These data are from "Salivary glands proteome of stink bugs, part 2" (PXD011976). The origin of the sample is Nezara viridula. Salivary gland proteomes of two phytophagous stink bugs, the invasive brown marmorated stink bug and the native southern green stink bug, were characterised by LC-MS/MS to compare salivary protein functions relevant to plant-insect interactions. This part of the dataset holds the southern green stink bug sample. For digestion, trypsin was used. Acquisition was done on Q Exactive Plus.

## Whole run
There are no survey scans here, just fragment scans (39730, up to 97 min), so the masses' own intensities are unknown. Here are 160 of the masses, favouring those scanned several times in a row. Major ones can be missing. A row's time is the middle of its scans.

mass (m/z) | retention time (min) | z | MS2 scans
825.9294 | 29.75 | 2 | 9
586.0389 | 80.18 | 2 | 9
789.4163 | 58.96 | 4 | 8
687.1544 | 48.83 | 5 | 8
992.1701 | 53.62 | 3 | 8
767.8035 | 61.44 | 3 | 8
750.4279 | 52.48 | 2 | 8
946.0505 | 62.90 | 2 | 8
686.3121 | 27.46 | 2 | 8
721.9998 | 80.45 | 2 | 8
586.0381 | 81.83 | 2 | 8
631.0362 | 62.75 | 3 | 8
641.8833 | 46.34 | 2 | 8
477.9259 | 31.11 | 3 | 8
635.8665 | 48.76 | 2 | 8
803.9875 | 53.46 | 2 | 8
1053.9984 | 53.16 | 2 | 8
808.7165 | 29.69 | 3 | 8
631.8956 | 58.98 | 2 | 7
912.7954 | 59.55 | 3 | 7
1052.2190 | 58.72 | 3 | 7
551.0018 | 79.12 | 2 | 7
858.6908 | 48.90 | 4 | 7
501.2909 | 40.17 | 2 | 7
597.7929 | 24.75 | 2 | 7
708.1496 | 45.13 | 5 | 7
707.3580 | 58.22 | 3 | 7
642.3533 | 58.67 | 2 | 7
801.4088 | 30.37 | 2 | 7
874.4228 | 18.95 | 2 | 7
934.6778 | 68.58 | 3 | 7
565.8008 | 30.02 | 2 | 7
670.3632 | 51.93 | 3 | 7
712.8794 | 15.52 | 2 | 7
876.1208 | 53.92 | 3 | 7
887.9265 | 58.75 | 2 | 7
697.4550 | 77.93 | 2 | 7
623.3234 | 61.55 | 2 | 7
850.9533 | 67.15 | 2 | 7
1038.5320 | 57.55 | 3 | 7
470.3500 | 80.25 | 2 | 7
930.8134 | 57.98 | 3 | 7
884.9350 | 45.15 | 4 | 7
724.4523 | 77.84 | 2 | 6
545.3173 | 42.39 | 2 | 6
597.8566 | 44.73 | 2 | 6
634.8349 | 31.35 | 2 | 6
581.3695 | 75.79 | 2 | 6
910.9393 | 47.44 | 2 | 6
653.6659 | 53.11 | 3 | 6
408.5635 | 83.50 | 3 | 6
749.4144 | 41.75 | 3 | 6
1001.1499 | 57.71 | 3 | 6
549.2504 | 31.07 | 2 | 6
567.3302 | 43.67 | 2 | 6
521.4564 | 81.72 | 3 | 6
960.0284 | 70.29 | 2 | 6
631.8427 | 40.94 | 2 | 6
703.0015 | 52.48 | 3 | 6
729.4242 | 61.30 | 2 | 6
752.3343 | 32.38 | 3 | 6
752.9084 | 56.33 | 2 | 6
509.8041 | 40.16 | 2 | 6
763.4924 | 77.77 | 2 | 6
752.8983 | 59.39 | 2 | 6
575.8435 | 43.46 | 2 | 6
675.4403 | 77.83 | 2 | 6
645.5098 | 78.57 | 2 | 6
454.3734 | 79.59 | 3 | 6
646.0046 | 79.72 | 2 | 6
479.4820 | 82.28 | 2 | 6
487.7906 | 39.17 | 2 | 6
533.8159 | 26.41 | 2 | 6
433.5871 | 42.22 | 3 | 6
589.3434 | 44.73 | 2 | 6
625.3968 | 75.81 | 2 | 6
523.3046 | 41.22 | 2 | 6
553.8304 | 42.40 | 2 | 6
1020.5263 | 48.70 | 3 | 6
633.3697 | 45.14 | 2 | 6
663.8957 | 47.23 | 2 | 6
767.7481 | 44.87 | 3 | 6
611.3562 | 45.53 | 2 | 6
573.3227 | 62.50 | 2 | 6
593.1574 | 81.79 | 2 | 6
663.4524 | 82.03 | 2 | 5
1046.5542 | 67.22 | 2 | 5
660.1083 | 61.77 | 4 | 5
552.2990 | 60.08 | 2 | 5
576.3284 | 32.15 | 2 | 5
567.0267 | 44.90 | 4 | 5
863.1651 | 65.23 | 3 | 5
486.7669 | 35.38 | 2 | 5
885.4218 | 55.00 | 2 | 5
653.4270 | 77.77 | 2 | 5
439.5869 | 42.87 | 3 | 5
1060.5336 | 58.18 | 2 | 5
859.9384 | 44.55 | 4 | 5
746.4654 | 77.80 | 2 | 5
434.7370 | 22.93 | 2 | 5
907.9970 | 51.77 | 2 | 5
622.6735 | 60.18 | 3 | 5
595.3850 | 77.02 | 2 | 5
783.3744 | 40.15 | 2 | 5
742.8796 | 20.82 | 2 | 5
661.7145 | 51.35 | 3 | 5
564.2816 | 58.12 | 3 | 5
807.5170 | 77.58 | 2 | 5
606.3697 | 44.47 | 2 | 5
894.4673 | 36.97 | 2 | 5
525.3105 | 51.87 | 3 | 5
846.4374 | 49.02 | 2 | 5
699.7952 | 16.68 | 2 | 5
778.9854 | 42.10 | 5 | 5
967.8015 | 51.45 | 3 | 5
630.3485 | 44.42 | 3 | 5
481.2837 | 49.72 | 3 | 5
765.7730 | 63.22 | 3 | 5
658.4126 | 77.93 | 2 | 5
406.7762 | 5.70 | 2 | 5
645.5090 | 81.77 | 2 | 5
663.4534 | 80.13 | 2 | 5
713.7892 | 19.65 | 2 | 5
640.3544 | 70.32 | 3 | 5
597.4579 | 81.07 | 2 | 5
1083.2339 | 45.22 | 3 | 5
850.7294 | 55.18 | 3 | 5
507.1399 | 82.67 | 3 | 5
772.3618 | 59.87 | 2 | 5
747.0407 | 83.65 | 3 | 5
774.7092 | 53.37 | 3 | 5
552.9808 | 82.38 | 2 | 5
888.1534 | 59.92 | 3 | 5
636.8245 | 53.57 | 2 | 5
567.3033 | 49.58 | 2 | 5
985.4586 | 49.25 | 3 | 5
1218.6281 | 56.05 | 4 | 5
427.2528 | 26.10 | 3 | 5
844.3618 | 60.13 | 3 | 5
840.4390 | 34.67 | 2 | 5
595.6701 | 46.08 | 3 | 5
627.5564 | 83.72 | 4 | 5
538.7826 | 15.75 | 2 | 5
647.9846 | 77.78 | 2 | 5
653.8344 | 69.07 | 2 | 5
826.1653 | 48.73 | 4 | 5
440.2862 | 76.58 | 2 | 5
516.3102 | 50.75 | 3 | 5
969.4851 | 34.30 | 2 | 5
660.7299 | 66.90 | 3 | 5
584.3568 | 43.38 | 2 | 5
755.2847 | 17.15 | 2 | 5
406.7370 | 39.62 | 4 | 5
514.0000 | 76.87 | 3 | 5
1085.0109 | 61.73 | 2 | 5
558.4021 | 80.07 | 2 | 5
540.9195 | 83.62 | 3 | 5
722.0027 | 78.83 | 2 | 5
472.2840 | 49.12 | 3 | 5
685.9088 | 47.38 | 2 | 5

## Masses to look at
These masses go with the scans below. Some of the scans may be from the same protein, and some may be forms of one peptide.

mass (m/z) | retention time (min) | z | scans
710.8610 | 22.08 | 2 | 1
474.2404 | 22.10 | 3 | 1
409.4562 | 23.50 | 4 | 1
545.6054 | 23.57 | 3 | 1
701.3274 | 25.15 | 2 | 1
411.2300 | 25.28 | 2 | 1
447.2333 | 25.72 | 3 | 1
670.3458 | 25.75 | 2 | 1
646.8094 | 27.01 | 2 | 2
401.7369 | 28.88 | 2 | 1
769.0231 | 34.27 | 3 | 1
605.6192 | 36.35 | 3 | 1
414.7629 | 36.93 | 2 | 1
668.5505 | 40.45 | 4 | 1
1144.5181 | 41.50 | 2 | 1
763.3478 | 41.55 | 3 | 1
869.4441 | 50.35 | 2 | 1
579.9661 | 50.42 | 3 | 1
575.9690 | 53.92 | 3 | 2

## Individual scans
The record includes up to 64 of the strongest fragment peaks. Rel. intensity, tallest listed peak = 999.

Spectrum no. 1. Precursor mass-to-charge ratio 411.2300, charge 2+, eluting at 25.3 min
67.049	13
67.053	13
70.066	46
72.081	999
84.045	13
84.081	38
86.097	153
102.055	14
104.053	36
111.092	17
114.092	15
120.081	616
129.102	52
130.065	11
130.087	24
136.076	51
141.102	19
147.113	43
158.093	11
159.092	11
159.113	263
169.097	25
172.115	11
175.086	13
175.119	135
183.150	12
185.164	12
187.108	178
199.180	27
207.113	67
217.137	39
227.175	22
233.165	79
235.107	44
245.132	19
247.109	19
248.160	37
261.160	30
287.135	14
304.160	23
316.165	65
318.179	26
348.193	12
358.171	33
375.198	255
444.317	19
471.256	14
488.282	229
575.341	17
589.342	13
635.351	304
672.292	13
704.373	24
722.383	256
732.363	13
Plausible peptides:
#1 VSFLAER (confident)
What each peak is: 72.081 imm(V) | 84.045 imm(E-H2O) | 86.097 imm(L/I) | 102.055 imm(E) | 120.081 imm(F) | 158.093 y1-NH3 | 159.113 a2 | 169.097 b2-H2O | 175.119 y1 | 187.108 b2 | 207.113 internal SF-CO | 233.165 internal FL-CO | 235.107 internal SF | 261.160 internal FL | 287.135 y2-NH3 | 304.160 y2 | 316.165 b3-H2O | 318.179 y5^2+ | 348.193 internal SFL | 358.171 y3-NH3 | 375.198 y3 | 471.256 y4-NH3 | 488.282 y4 | 635.351 y5 | 704.373 y6-H2O | 722.383 y6

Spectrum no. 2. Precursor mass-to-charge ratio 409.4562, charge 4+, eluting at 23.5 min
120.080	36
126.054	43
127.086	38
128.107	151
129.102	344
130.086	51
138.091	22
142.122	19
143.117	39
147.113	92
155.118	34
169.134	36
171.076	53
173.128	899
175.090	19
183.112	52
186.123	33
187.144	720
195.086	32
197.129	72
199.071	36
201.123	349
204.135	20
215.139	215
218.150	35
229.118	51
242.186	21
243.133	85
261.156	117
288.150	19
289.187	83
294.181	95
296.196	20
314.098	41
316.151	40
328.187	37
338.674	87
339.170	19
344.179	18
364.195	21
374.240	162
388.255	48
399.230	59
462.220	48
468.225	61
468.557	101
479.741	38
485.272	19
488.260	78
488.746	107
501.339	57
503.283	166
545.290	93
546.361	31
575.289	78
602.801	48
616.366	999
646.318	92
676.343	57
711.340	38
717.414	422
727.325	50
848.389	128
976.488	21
Plausible peptides:
#1 TLESDLKGDTSGHFK (confident)
What each peak is: 120.080 imm(F) | 129.102 y1-H2O | 130.086 y1-NH3 | 147.113 y1 | 187.144 a2 | 197.129 b2-H2O | 215.139 b2 | 288.150 y5^2+ | 294.181 y2 | 316.151 internal SDL | 338.674 y6^2+ | 344.179 b3 | 479.741 y9-H2O^2+ | 488.260 y4 | 488.746 y9^2+ | 545.290 y10^2+ | 575.289 y5 | 602.801 y11^2+ | 646.318 y12^2+ | 676.343 y6 | 848.389 y8 | 976.488 y9

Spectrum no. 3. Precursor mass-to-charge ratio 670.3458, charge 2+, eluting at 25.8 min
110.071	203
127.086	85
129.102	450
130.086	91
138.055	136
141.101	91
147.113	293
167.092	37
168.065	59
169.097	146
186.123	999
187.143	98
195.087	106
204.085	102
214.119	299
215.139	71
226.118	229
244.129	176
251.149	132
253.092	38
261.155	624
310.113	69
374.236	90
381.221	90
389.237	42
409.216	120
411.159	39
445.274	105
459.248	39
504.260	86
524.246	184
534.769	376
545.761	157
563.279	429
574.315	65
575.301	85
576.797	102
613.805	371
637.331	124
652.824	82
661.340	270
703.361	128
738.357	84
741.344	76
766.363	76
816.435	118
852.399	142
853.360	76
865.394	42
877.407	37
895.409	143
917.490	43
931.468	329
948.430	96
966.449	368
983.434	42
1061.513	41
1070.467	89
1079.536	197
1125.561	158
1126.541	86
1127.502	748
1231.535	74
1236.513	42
Plausible peptides:
#1 LTGHDIEEAINK (confident)
What each peak is: 110.071 imm(H) | 129.102 y1-H2O | 130.086 y1-NH3 | 147.113 y1 | 167.092 internal GH-CO | 187.143 a2 | 195.087 internal GH | 215.139 b2 | 244.129 y2-NH3 | 253.092 internal HD | 261.155 y2 | 310.113 internal GHD | 374.236 y3 | 381.221 a4 | 409.216 b4 | 411.159 internal TGHD | 445.274 y4 | 524.246 b5 | 534.769 y9^2+ | 563.279 y10^2+ | 574.315 y5 | 613.805 y11^2+ | 637.331 b6 | 661.340 parent-H2O^2+ | 703.361 y6 | 766.363 b7 | 816.435 y7 | 877.407 b8-H2O | 895.409 b8 | 931.468 y8 | 948.430 b9-H2O | 966.449 b9 | 1061.513 b10-H2O | 1079.536 b10 | 1125.561 y10

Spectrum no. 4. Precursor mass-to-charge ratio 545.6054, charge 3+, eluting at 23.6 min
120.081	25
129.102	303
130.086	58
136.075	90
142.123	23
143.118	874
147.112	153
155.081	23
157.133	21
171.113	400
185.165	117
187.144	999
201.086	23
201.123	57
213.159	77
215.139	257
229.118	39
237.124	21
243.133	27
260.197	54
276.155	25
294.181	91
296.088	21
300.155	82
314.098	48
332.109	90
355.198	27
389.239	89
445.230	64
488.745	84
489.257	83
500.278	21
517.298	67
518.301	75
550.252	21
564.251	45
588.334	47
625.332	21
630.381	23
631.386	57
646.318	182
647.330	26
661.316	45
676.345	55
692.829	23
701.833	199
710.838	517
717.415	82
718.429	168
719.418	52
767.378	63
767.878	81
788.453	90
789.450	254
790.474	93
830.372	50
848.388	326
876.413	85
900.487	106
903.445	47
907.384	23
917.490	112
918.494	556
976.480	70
Same neutral mass as scan 2, in a different charge state and at about the same time. Shared peaks include scan 2's b2, y1, y2, y6, y8, y9, y9^2+ and y12^2+.
Plausible peptides:
#1 TLESDLKGDTSGHFK (confident)
What each peak is: 120.081 imm(F) | 129.102 y1-H2O | 130.086 y1-NH3 | 147.112 y1 | 187.144 a2 | 215.139 b2 | 294.181 y2 | 314.098 internal ESD-H2O | 332.109 internal ESD | 488.745 y9^2+ | 646.318 y12^2+ | 676.345 y6 | 701.833 y13-H2O^2+ | 710.838 y13^2+ | 767.378 y14^2+ | 767.878 y14^2+ isotope | 830.372 y8-H2O | 848.388 y8 | 976.480 y9
Probably co-isolated: AVEASLQLEK (2+), giving 171.113 b2 | 276.155 y2 | 300.155 b3 | 389.239 y3 | 517.298 y4 | 630.381 y5 | 717.415 y6 | 788.453 y7 | 917.490 y8

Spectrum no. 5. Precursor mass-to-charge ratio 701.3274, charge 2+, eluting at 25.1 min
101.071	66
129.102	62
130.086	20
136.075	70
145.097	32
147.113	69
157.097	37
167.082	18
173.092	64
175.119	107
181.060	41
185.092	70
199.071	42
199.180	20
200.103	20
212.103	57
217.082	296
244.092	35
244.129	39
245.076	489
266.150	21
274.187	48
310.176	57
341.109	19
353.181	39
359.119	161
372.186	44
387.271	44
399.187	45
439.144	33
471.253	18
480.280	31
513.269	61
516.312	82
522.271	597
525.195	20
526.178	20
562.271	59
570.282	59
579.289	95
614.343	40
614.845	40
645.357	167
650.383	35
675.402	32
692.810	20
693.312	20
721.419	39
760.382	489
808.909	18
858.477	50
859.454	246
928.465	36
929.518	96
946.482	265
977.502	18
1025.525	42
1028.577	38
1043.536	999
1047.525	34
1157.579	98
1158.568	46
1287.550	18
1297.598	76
Plausible peptides:
#1 DENPSVDEELVR (confident)
What each peak is: 157.097 internal PS-CO | 167.082 internal PS-H2O | 175.119 y1 | 185.092 internal PS | 212.103 internal NP | 217.082 a2 | 244.092 internal EN | 245.076 b2 | 274.187 y2 | 341.109 b3-H2O | 359.119 b3 | 387.271 y3 | 399.187 internal PSVD | 439.144 b4-NH3 | 513.269 y9-H2O^2+ | 516.312 y4 | 522.271 y9^2+ | 525.195 b5-H2O | 526.178 b5-NH3 | 570.282 y10-H2O^2+ | 579.289 y10^2+ | 645.357 y5 | 692.810 parent-NH3^2+ | 693.312 parent-NH3^2+ isotope | 760.382 y6 | 859.454 y7 | 928.465 y8-H2O | 946.482 y8 | 1025.525 y9-H2O | 1043.536 y9 | 1157.579 y10

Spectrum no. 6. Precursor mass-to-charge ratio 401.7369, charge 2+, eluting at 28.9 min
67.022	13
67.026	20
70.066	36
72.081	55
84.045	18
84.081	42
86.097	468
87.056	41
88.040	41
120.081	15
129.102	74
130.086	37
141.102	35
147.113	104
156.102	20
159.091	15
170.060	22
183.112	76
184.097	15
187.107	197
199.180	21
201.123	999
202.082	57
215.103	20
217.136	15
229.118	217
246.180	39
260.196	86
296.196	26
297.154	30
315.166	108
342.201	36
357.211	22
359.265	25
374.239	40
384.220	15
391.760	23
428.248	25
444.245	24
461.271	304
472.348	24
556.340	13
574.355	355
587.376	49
Plausible peptides:
#1 DLISNLK (probable)
What each peak is: 84.081 imm(K-NH3) | 86.097 imm(L/I) | 87.056 imm(N) | 88.040 a1 | 129.102 y1-H2O | 130.086 y1-NH3 | 147.113 y1 | 201.123 a2 | 202.082 internal SN | 229.118 b2 | 260.196 y2 | 297.154 internal ISN-H2O | 315.166 internal ISN | 342.201 b3 | 357.211 y3-NH3 | 374.239 y3 | 428.248 internal LISN | 444.245 y4-NH3 | 461.271 y4 | 556.340 y5-H2O | 574.355 y5

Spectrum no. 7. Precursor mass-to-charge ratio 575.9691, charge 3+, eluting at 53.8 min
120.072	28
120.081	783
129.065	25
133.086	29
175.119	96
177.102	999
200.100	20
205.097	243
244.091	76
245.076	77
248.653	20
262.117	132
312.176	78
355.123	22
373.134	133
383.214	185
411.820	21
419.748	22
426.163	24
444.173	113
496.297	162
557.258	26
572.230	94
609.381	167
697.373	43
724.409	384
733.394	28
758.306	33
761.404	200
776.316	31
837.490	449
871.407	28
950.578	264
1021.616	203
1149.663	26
Plausible peptides:
#1 GFGADEQAIIDILAHR (confident)
What each peak is: 120.081 imm(F) | 129.065 internal GA | 175.119 y1 | 177.102 a2 | 205.097 b2 | 244.091 internal GAD | 245.076 internal DE | 248.653 y4^2+ | 262.117 b3 | 312.176 y2 | 355.123 internal DEQ-H2O | 373.134 internal DEQ | 383.214 y3 | 444.173 internal ADEQ | 496.297 y4 | 609.381 y5 | 697.373 y12^2+ | 724.409 y6 | 758.306 b8-H2O | 761.404 y14^2+ | 776.316 b8 | 837.490 y7 | 950.578 y8 | 1021.616 y9 | 1149.663 y10

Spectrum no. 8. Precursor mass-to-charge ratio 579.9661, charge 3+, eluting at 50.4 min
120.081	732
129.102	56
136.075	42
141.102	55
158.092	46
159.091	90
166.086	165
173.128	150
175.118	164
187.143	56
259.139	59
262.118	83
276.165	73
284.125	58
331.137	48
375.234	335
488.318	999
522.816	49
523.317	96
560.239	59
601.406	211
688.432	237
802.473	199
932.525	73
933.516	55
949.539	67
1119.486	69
Plausible peptides:
#1 WGTEESVFNSILVTR (confident)
What each peak is: 120.081 imm(F) | 158.092 y1-NH3 | 159.091 imm(W) | 175.118 y1 | 259.139 y2-NH3 | 262.118 internal FN | 276.165 y2 | 375.234 y3 | 488.318 y4 | 601.406 y5 | 688.432 y6 | 802.473 y7 | 932.525 y8-NH3 | 949.539 y8

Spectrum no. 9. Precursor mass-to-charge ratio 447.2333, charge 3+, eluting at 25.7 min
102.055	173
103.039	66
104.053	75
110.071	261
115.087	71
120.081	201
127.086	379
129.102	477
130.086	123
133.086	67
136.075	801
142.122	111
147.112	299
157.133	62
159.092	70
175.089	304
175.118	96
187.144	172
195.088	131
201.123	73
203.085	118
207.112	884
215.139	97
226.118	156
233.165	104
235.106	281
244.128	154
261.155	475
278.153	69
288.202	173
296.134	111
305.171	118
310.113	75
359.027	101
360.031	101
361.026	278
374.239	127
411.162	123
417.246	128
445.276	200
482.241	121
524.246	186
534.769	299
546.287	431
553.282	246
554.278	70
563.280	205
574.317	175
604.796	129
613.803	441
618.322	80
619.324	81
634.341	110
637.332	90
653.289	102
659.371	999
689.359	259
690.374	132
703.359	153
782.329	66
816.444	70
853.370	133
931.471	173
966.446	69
The same neutral mass as scan 3, at another charge and at about the same time. Recurring here: that scan's y4, y5, y6, y7, y8, y9^2+, y10^2+ and y11^2+.
Plausible peptides:
#1 LTGHDIEEAINK (confident)
What each peak is: 102.055 imm(E) | 110.071 imm(H) | 129.102 y1-H2O | 130.086 y1-NH3 | 147.112 y1 | 187.144 a2 | 215.139 b2 | 244.128 y2-NH3 | 261.155 y2 | 296.134 internal TGH | 310.113 internal GHD | 374.239 y3 | 411.162 internal TGHD | 445.276 y4 | 524.246 b5 | 534.769 y9^2+ | 554.278 y10-H2O^2+ | 563.280 y10^2+ | 574.317 y5 | 604.796 y11-H2O^2+ | 613.803 y11^2+ | 619.324 b6-H2O | 637.332 b6 | 703.359 y6 | 816.444 y7 | 931.471 y8 | 966.446 b9

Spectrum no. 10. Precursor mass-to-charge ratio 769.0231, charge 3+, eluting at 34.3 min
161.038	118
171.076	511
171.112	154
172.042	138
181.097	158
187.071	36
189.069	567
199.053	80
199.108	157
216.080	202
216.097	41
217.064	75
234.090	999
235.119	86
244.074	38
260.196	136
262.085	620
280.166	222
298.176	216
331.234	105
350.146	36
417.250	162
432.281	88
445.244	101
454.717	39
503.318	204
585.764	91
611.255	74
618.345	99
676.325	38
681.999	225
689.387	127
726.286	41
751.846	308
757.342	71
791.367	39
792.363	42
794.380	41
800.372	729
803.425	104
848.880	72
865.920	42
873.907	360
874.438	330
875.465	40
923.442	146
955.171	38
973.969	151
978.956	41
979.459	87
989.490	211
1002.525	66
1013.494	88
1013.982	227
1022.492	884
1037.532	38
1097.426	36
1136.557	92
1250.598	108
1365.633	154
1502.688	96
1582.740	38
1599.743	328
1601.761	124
Plausible peptides:
#1 C[Carbamidomethyl]TPTVFPHDNFDANADATALK (confident)
What each peak is: 171.112 internal TP-CO | 181.097 internal TP-H2O | 187.071 internal DA | 199.108 internal TP | 234.090 a2 | 235.119 internal PH | 244.074 b2-H2O | 260.196 y2 | 262.085 b2 | 280.166 internal PTV-H2O | 298.176 internal PTV | 331.234 y3 | 350.146 internal PHD | 432.281 y4 | 445.244 internal PTVF | 503.318 y5 | 611.255 internal PHDNF | 618.345 y6 | 681.999 y19^3+ | 689.387 y7 | 726.286 internal PHDNFD | 751.846 y14^2+ | 791.367 y15-H2O^2+ | 800.372 y15^2+ | 803.425 y8 | 873.907 y16^2+ | 923.442 y17^2+ | 973.969 y18^2+ | 989.490 y10 | 1013.494 y19-H2O^2+ | 1013.982 y19-NH3^2+ | 1022.492 y19^2+ | 1136.557 y11 | 1250.598 y12 | 1365.633 y13 | 1502.688 y14 | 1599.743 y15

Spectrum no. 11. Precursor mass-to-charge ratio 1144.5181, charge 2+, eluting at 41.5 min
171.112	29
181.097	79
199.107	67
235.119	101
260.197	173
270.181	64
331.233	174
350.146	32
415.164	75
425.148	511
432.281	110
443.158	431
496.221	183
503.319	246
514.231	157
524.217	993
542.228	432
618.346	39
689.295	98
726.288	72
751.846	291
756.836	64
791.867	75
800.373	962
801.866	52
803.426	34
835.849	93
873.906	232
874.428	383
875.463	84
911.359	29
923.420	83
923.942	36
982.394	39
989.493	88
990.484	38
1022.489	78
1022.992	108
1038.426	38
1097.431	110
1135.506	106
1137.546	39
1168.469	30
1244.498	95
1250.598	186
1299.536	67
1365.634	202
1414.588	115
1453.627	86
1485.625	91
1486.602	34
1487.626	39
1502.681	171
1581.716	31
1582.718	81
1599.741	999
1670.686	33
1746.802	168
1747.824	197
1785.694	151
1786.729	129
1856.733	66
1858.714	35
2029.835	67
Against scan 10, the neutral mass is about 17.03 Da lighter. Recurring here: scan 10's y12, y13, y14, y14^2+, y15, y15^2+, y16^2+ and y19^2+.
Plausible peptides:
#1 C[Pyro-carbamidomethyl]TPTVFPHDNFDANADATALK (likely)
What each peak is: 171.112 internal TP-CO | 181.097 internal TP-H2O | 199.107 internal TP | 235.119 internal PH | 260.197 y2 | 331.233 y3 | 350.146 internal PHD | 415.164 a4 | 425.148 b4-H2O | 432.281 y4 | 443.158 b4 | 503.319 y5 | 514.231 a5 | 524.217 b5-H2O | 542.228 b5 | 618.346 y6 | 689.295 b6 | 726.288 internal PHDNFD | 751.846 y14^2+ | 791.867 y15-NH3^2+ | 800.373 y15^2+ | 803.426 y8 | 835.849 b15^2+ | 873.906 y16^2+ | 923.420 b8 | 989.493 y10 | 1022.489 y19^2+ | 1022.992 y19^2+ isotope | 1038.426 b9 | 1135.506 parent-H2O^2+ | 1250.598 y12 | 1299.536 b11 | 1365.634 y13 | 1414.588 b12 | 1485.625 b13 | 1502.681 y14 | 1581.716 y15-H2O | 1582.718 y15-NH3 | 1599.741 y15 | 1670.686 b15 | 1746.802 y16 | 1785.694 b16 | 1856.733 b17

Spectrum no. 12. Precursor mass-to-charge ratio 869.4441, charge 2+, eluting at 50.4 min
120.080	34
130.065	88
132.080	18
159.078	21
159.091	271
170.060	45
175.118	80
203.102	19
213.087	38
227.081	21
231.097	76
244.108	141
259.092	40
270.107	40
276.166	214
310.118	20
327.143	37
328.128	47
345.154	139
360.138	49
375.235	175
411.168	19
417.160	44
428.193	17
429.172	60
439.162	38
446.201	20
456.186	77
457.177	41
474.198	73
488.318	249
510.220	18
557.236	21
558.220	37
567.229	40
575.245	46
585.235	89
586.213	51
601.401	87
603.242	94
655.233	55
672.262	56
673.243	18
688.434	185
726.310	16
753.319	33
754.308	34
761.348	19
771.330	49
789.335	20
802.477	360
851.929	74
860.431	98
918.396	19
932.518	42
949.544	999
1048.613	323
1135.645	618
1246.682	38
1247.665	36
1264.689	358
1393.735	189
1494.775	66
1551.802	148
Same neutral mass as scan 8, at another charge and at about the same time. Recurring here: scan 8's y1, y2, y3, y4, y5, y6, y7 and y8.
Plausible peptides:
#1 WGTEESVFNSILVTR (confident)
What each peak is: 120.080 imm(F) | 159.078 internal GT | 159.091 imm(W) | 175.118 y1 | 203.102 internal TE-CO | 213.087 internal TE-H2O | 231.097 internal TE | 244.108 b2 | 259.092 internal EE | 276.166 y2 | 327.143 b3-H2O | 345.154 b3 | 360.138 internal TEE | 375.235 y3 | 417.160 internal GTEE | 446.201 a4 | 456.186 b4-H2O | 474.198 b4 | 488.318 y4 | 575.245 a5 | 585.235 b5-H2O | 601.401 y5 | 603.242 b5 | 672.262 b6-H2O | 688.434 y6 | 761.348 a7 | 771.330 b7-H2O | 789.335 b7 | 802.477 y7 | 860.431 parent-H2O^2+ | 918.396 b8-H2O | 932.518 y8-NH3 | 949.544 y8 | 1048.613 y9 | 1135.645 y10 | 1246.682 y11-H2O | 1247.665 y11-NH3 | 1264.689 y11 | 1393.735 y12 | 1494.775 y13 | 1551.802 y14

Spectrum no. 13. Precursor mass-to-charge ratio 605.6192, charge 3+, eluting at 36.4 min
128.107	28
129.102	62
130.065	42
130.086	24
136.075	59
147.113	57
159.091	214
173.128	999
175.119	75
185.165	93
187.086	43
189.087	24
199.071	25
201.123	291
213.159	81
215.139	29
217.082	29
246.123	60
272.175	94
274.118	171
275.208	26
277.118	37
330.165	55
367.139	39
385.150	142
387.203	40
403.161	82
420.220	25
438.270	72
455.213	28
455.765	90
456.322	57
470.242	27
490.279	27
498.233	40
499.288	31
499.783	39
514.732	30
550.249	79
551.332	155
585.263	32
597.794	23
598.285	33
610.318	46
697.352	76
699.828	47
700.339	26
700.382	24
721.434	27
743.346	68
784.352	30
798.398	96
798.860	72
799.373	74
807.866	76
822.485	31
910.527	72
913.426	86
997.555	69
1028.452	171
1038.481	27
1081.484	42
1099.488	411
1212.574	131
Plausible peptides:
#1 SLESWIADDTSGDYKK (confident)
What each peak is: 129.102 y1-H2O | 130.086 y1-NH3 | 136.075 imm(Y) | 147.113 y1 | 159.091 imm(W) | 173.128 a2 | 189.087 internal TS | 199.071 internal ES-H2O | 201.123 b2 | 217.082 internal ES | 246.123 internal SW-CO | 274.118 internal SW | 275.208 y2 | 330.165 b3 | 385.150 internal ESW-H2O | 387.203 internal SWI | 403.161 internal ESW | 438.270 y3 | 514.732 y9^2+ | 550.249 y10^2+ | 585.263 b5-H2O | 610.318 y5 | 697.352 y6 | 699.828 y12^2+ | 743.346 y13^2+ | 798.398 y7 | 798.860 y14-H2O^2+ | 807.866 y14^2+ | 913.426 y8 | 1028.452 y9 | 1081.484 y10-H2O | 1099.488 y10 | 1212.574 y11

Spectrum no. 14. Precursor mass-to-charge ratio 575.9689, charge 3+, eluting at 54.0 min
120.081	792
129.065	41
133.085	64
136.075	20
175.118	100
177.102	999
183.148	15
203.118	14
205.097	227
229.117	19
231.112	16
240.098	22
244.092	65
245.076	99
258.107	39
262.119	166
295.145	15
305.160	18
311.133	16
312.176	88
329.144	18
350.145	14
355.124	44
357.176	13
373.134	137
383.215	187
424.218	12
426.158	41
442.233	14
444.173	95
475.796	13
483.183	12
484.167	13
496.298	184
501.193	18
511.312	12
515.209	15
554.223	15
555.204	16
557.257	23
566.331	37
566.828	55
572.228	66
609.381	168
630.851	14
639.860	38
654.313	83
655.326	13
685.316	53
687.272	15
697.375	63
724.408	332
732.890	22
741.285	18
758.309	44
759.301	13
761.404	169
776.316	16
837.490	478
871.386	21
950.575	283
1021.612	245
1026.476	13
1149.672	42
Same precursor as scan 7 and at about the same time. Shared peaks include scan 7's y5, y6, y7, y8, y9, y10, y12^2+ and y14^2+.
Plausible peptides:
#1 GFGADEQAIIDILAHR (confident)
What each peak is: 120.081 imm(F) | 129.065 internal GA | 175.118 y1 | 177.102 a2 | 205.097 b2 | 229.117 internal ID | 240.098 internal EQ-H2O | 244.092 internal GAD | 245.076 internal DE | 258.107 internal EQ | 262.119 b3 | 311.133 internal EQA-H2O | 312.176 y2 | 329.144 internal EQA | 355.124 internal DEQ-H2O | 373.134 internal DEQ | 383.215 y3 | 444.173 internal ADEQ | 475.796 y8^2+ | 496.298 y4 | 511.312 y9^2+ | 566.331 y10-H2O^2+ | 566.828 y10-NH3^2+ | 609.381 y5 | 630.851 y11-H2O^2+ | 639.860 y11^2+ | 687.272 b7-H2O | 697.375 y12^2+ | 724.408 y6 | 732.890 y13^2+ | 758.309 b8-H2O | 761.404 y14^2+ | 776.316 b8 | 837.490 y7 | 871.386 b9-H2O | 950.575 y8 | 1021.612 y9 | 1149.672 y10

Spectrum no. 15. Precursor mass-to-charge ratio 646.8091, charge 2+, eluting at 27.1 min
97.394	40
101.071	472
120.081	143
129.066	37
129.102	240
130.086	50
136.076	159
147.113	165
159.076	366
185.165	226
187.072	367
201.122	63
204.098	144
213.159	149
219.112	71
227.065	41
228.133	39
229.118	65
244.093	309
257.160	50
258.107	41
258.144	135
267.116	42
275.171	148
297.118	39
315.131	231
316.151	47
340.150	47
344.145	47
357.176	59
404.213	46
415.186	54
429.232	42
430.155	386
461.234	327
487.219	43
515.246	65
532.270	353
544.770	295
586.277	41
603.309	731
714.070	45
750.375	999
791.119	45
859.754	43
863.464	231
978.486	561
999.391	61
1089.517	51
Plausible peptides:
#1 DAQDLFAAGEQK (confident)
What each peak is: 101.071 imm(Q) | 120.081 imm(F) | 129.066 internal AG | 129.102 y1-H2O | 130.086 y1-NH3 | 147.113 y1 | 159.076 a2 | 187.072 b2 | 201.122 internal DL-CO | 219.112 internal FA | 229.118 internal DL | 244.093 internal QD | 257.160 y2-H2O | 258.107 internal EQ | 258.144 y2-NH3 | 275.171 y2 | 297.118 b3-H2O | 315.131 b3 | 357.176 internal QDL | 404.213 y3 | 430.155 b4 | 461.234 y4 | 515.246 y5-NH3 | 532.270 y5 | 544.770 y10-H2O^2+ | 586.277 y6-NH3 | 603.309 y6 | 750.375 y7 | 863.464 y8 | 978.486 y9 | 1089.517 y10-NH3

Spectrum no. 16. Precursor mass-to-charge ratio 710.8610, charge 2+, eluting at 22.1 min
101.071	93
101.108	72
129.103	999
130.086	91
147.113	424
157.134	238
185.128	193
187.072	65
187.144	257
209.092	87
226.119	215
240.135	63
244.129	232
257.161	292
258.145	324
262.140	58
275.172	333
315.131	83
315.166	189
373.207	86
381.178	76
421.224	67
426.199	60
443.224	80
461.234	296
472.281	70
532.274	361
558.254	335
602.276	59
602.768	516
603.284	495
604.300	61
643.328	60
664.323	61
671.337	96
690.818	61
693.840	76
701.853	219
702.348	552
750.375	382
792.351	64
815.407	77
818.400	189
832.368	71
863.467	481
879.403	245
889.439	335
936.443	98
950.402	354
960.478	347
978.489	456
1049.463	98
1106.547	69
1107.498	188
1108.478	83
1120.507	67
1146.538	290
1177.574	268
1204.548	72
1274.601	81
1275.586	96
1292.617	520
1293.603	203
Against scan 15, the neutral mass is about 128.10 Da heavier. Recurring here: scan 15's y1, y2, y4, y5, y7, y8 and y9. Moved by the same mass: scan 15's b3 to 443.224 (b4 here), b4 to 558.254 (b5 here).
Plausible peptides:
#1 KDAQDLFAAGEQK (probable)
What each peak is: 101.071 imm(Q) | 101.108 a1 | 129.103 y1-H2O | 130.086 y1-NH3 | 147.113 y1 | 187.072 internal DA | 226.119 b2-H2O | 244.129 b2 | 257.161 y2-H2O | 258.145 y2-NH3 | 275.172 y2 | 315.131 internal DAQ | 315.166 b3 | 426.199 b4-NH3 | 443.224 b4 | 461.234 y4 | 532.274 y5 | 558.254 b5 | 671.337 b6 | 701.853 parent-H2O^2+ | 702.348 parent-NH3^2+ | 750.375 y7 | 818.400 b7 | 863.467 y8 | 889.439 b8 | 960.478 b9 | 978.489 y9 | 1106.547 y10 | 1146.538 b11 | 1177.574 y11 | 1274.601 b12 | 1275.586 y12-NH3 | 1292.617 y12

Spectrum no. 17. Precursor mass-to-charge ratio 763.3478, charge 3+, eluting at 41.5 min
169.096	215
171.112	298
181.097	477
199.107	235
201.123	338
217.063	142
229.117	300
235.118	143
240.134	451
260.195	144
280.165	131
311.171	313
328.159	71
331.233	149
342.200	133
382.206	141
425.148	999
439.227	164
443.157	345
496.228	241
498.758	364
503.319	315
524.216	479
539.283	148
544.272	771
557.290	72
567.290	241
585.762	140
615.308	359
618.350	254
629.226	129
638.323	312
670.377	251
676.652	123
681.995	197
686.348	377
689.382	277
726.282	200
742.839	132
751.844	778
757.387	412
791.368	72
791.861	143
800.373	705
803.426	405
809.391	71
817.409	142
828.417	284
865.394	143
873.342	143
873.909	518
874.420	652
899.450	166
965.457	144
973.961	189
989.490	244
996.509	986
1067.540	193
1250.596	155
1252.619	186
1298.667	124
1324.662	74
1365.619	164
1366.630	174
Against scan 10, this peptide measures about 17.03 Da lighter. Recurring here: scan 10's y10, y12, y13, y14^2+, y15^2+, y16^2+, y18^2+ and y19^3+.
Plausible peptides:
#1 C[Pyro-carbamidomethyl]TPTVFPHDNFDANADATALK (likely)
What each peak is: 217.063 a2 | 260.195 y2 | 331.233 y3 | 425.148 b4-H2O | 443.157 b4 | 503.319 y5 | 524.216 b5-H2O | 618.350 y6 | 681.995 y19^3+ | 689.382 y7 | 726.282 internal PHDNFD | 742.839 y14-H2O^2+ | 751.844 y14^2+ | 791.368 y15-H2O^2+ | 791.861 y15-NH3^2+ | 800.373 y15^2+ | 803.426 y8 | 865.394 y16-NH3^2+ | 873.909 y16^2+ | 965.457 y18-NH3^2+ | 973.961 y18^2+ | 989.490 y10 | 1250.596 y12 | 1365.619 y13 | 1366.630 y13 isotope

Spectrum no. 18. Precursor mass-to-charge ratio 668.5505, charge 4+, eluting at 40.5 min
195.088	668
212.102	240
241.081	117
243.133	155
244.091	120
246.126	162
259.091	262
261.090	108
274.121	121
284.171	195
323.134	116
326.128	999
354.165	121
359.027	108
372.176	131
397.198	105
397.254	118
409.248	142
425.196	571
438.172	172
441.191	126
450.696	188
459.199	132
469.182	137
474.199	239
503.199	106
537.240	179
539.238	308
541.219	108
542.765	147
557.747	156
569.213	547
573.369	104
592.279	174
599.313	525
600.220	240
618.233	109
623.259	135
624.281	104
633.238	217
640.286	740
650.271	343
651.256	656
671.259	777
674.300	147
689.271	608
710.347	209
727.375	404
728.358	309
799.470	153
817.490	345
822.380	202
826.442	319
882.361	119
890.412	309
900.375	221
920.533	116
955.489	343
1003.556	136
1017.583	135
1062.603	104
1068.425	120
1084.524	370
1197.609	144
Plausible peptides:
#1 EGYHMAPNQGMEELEEVQSDLHK (confident)
What each peak is: 243.133 y6^3+ | 284.171 y2 | 354.165 internal EEL-H2O | 372.176 internal EEL | 397.254 y3 | 469.182 b4-H2O | 542.765 y9^2+ | 599.313 y5 | 600.220 b5-H2O | 618.233 b5 | 671.259 b6-H2O | 689.271 b6 | 710.347 y6-NH3 | 727.375 y6 | 728.358 y12^2+ | 822.380 y14^2+ | 826.442 y7 | 882.361 b8-H2O | 900.375 b8 | 955.489 y8 | 1068.425 b10-NH3 | 1084.524 y9 | 1197.609 y10

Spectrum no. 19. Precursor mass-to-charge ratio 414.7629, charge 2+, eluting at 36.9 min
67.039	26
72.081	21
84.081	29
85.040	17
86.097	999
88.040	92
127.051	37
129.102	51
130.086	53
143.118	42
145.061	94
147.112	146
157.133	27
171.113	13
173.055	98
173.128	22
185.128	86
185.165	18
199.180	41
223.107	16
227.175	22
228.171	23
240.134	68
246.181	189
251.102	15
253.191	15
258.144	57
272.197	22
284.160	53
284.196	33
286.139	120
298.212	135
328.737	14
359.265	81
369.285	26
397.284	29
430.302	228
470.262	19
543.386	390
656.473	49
Plausible peptides:
#1 DGLLAIVK (confident)
What each peak is: 72.081 imm(V) | 84.081 imm(K-NH3) | 86.097 imm(L/I) | 88.040 a1 | 129.102 y1-H2O | 130.086 y1-NH3 | 143.118 internal GL-CO | 145.061 a2 | 147.112 y1 | 157.133 internal LA-CO | 171.113 internal GL | 173.055 b2 | 185.128 internal LA | 199.180 internal LL-CO | 227.175 internal LL | 228.171 y2-H2O | 246.181 y2 | 258.144 a3 | 272.197 y5^2+ | 284.196 internal GLL | 286.139 b3 | 298.212 internal LLA | 328.737 y6^2+ | 359.265 y3 | 397.284 internal LAIV | 430.302 y4 | 470.262 b5 | 543.386 y5 | 656.473 y6

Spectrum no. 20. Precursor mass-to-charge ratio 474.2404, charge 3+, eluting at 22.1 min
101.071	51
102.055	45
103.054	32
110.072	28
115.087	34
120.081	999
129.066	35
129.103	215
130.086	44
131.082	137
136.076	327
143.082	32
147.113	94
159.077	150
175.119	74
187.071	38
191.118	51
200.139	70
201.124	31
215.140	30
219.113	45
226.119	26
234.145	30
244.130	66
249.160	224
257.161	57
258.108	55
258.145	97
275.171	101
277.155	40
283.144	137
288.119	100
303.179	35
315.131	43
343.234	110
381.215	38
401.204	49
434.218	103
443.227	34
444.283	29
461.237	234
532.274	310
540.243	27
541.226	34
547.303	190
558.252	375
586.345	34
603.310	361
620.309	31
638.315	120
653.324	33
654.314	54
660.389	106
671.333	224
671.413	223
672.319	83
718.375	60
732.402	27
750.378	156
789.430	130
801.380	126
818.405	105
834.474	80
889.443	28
Same neutral mass as scan 16, at another charge and at about the same time. The peaks in common include scan 16's b6, b7, b8, y1, y2, y4, y5 and y7.
Plausible peptides:
#1 KDAQDLFAAGEQK (confident)
What each peak is: 101.071 imm(Q) | 102.055 imm(E) | 115.087 internal AA-CO | 120.081 imm(F) | 129.066 internal AG | 129.103 y1-H2O | 130.086 y1-NH3 | 143.082 internal AA | 147.113 y1 | 159.077 internal DA-CO | 187.071 internal DA | 191.118 internal FA-CO | 219.113 internal FA | 226.119 b2-H2O | 244.130 b2 | 257.161 y2-H2O | 258.108 internal EQ | 258.145 y2-NH3 | 275.171 y2 | 315.131 internal DAQ | 443.227 b4 | 461.237 y4 | 532.274 y5 | 540.243 b5-H2O | 541.226 b5-NH3 | 558.252 b5 | 603.310 y6 | 653.324 b6-H2O | 654.314 b6-NH3 | 671.333 b6 | 750.378 y7 | 801.380 b7-NH3 | 818.405 b7 | 889.443 b8

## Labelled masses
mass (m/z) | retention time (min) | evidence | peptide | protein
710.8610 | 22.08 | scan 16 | KDAQDLFAAGEQK | Annexin (A0A9P0HJK1)
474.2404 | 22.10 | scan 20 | KDAQDLFAAGEQK | Annexin (A0A9P0HJK1)
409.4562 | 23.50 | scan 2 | TLESDLKGDTSGHFK | Annexin (A0A9P0HJK1)
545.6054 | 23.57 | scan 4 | TLESDLKGDTSGHFK | Annexin (A0A9P0HJK1)
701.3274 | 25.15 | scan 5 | DENPSVDEELVR | Annexin (A0A9P0HJK1)
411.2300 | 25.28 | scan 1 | VSFLAER | Annexin (A0A9P0HJK1)
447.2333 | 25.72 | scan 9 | LTGHDIEEAINK | Annexin (A0A9P0HJK1)
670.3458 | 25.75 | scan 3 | LTGHDIEEAINK | Annexin (A0A9P0HJK1)
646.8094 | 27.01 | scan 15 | DAQDLFAAGEQK | Annexin (A0A9P0HJK1)
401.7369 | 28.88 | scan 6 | DLISNLK | Annexin (A0A9P0HJK1)
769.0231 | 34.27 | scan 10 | C[Carbamidomethyl]TPTVFPHDNFDANADATALK | Annexin (A0A9P0HJK1)
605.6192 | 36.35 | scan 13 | SLESWIADDTSGDYKK | Annexin (A0A9P0HJK1)
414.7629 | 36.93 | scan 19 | DGLLAIVK | Annexin (A0A9P0HJK1)
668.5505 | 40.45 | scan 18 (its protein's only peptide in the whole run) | EGYHMAPNQGMEELEEVQSDLHK | GDT1 family protein (A0A9P0GX10) (rests on one peptide)
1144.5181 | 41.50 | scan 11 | C[Pyro-carbamidomethyl]TPTVFPHDNFDANADATALK (uncertain) | Annexin (A0A9P0HJK1), if the peptide is right
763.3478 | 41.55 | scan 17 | C[Pyro-carbamidomethyl]TPTVFPHDNFDANADATALK (uncertain) | Annexin (A0A9P0HJK1), if the peptide is right
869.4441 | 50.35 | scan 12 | WGTEESVFNSILVTR | Annexin (A0A9P0HJK1)
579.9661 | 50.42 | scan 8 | WGTEESVFNSILVTR | Annexin (A0A9P0HJK1)
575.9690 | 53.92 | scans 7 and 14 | GFGADEQAIIDILAHR | Annexin (A0A9P0HJK1)

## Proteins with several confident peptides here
- Scans 1, 2, 3, 4, 5, 6, 7, 8, 9, 10, 12, 13, 14, 15, 16, 19 and 20: 12 peptides of Annexin (NEZAVI_LOCUS11755, A0A9P0HJK1). These scans cover residues 11-31, 36-51, 70-76, 142-156, 168-192, 194-208, 223-234, 242-249, 255-261 and 302-317 of its 324 residues. Scans 11 and 17 may belong here too.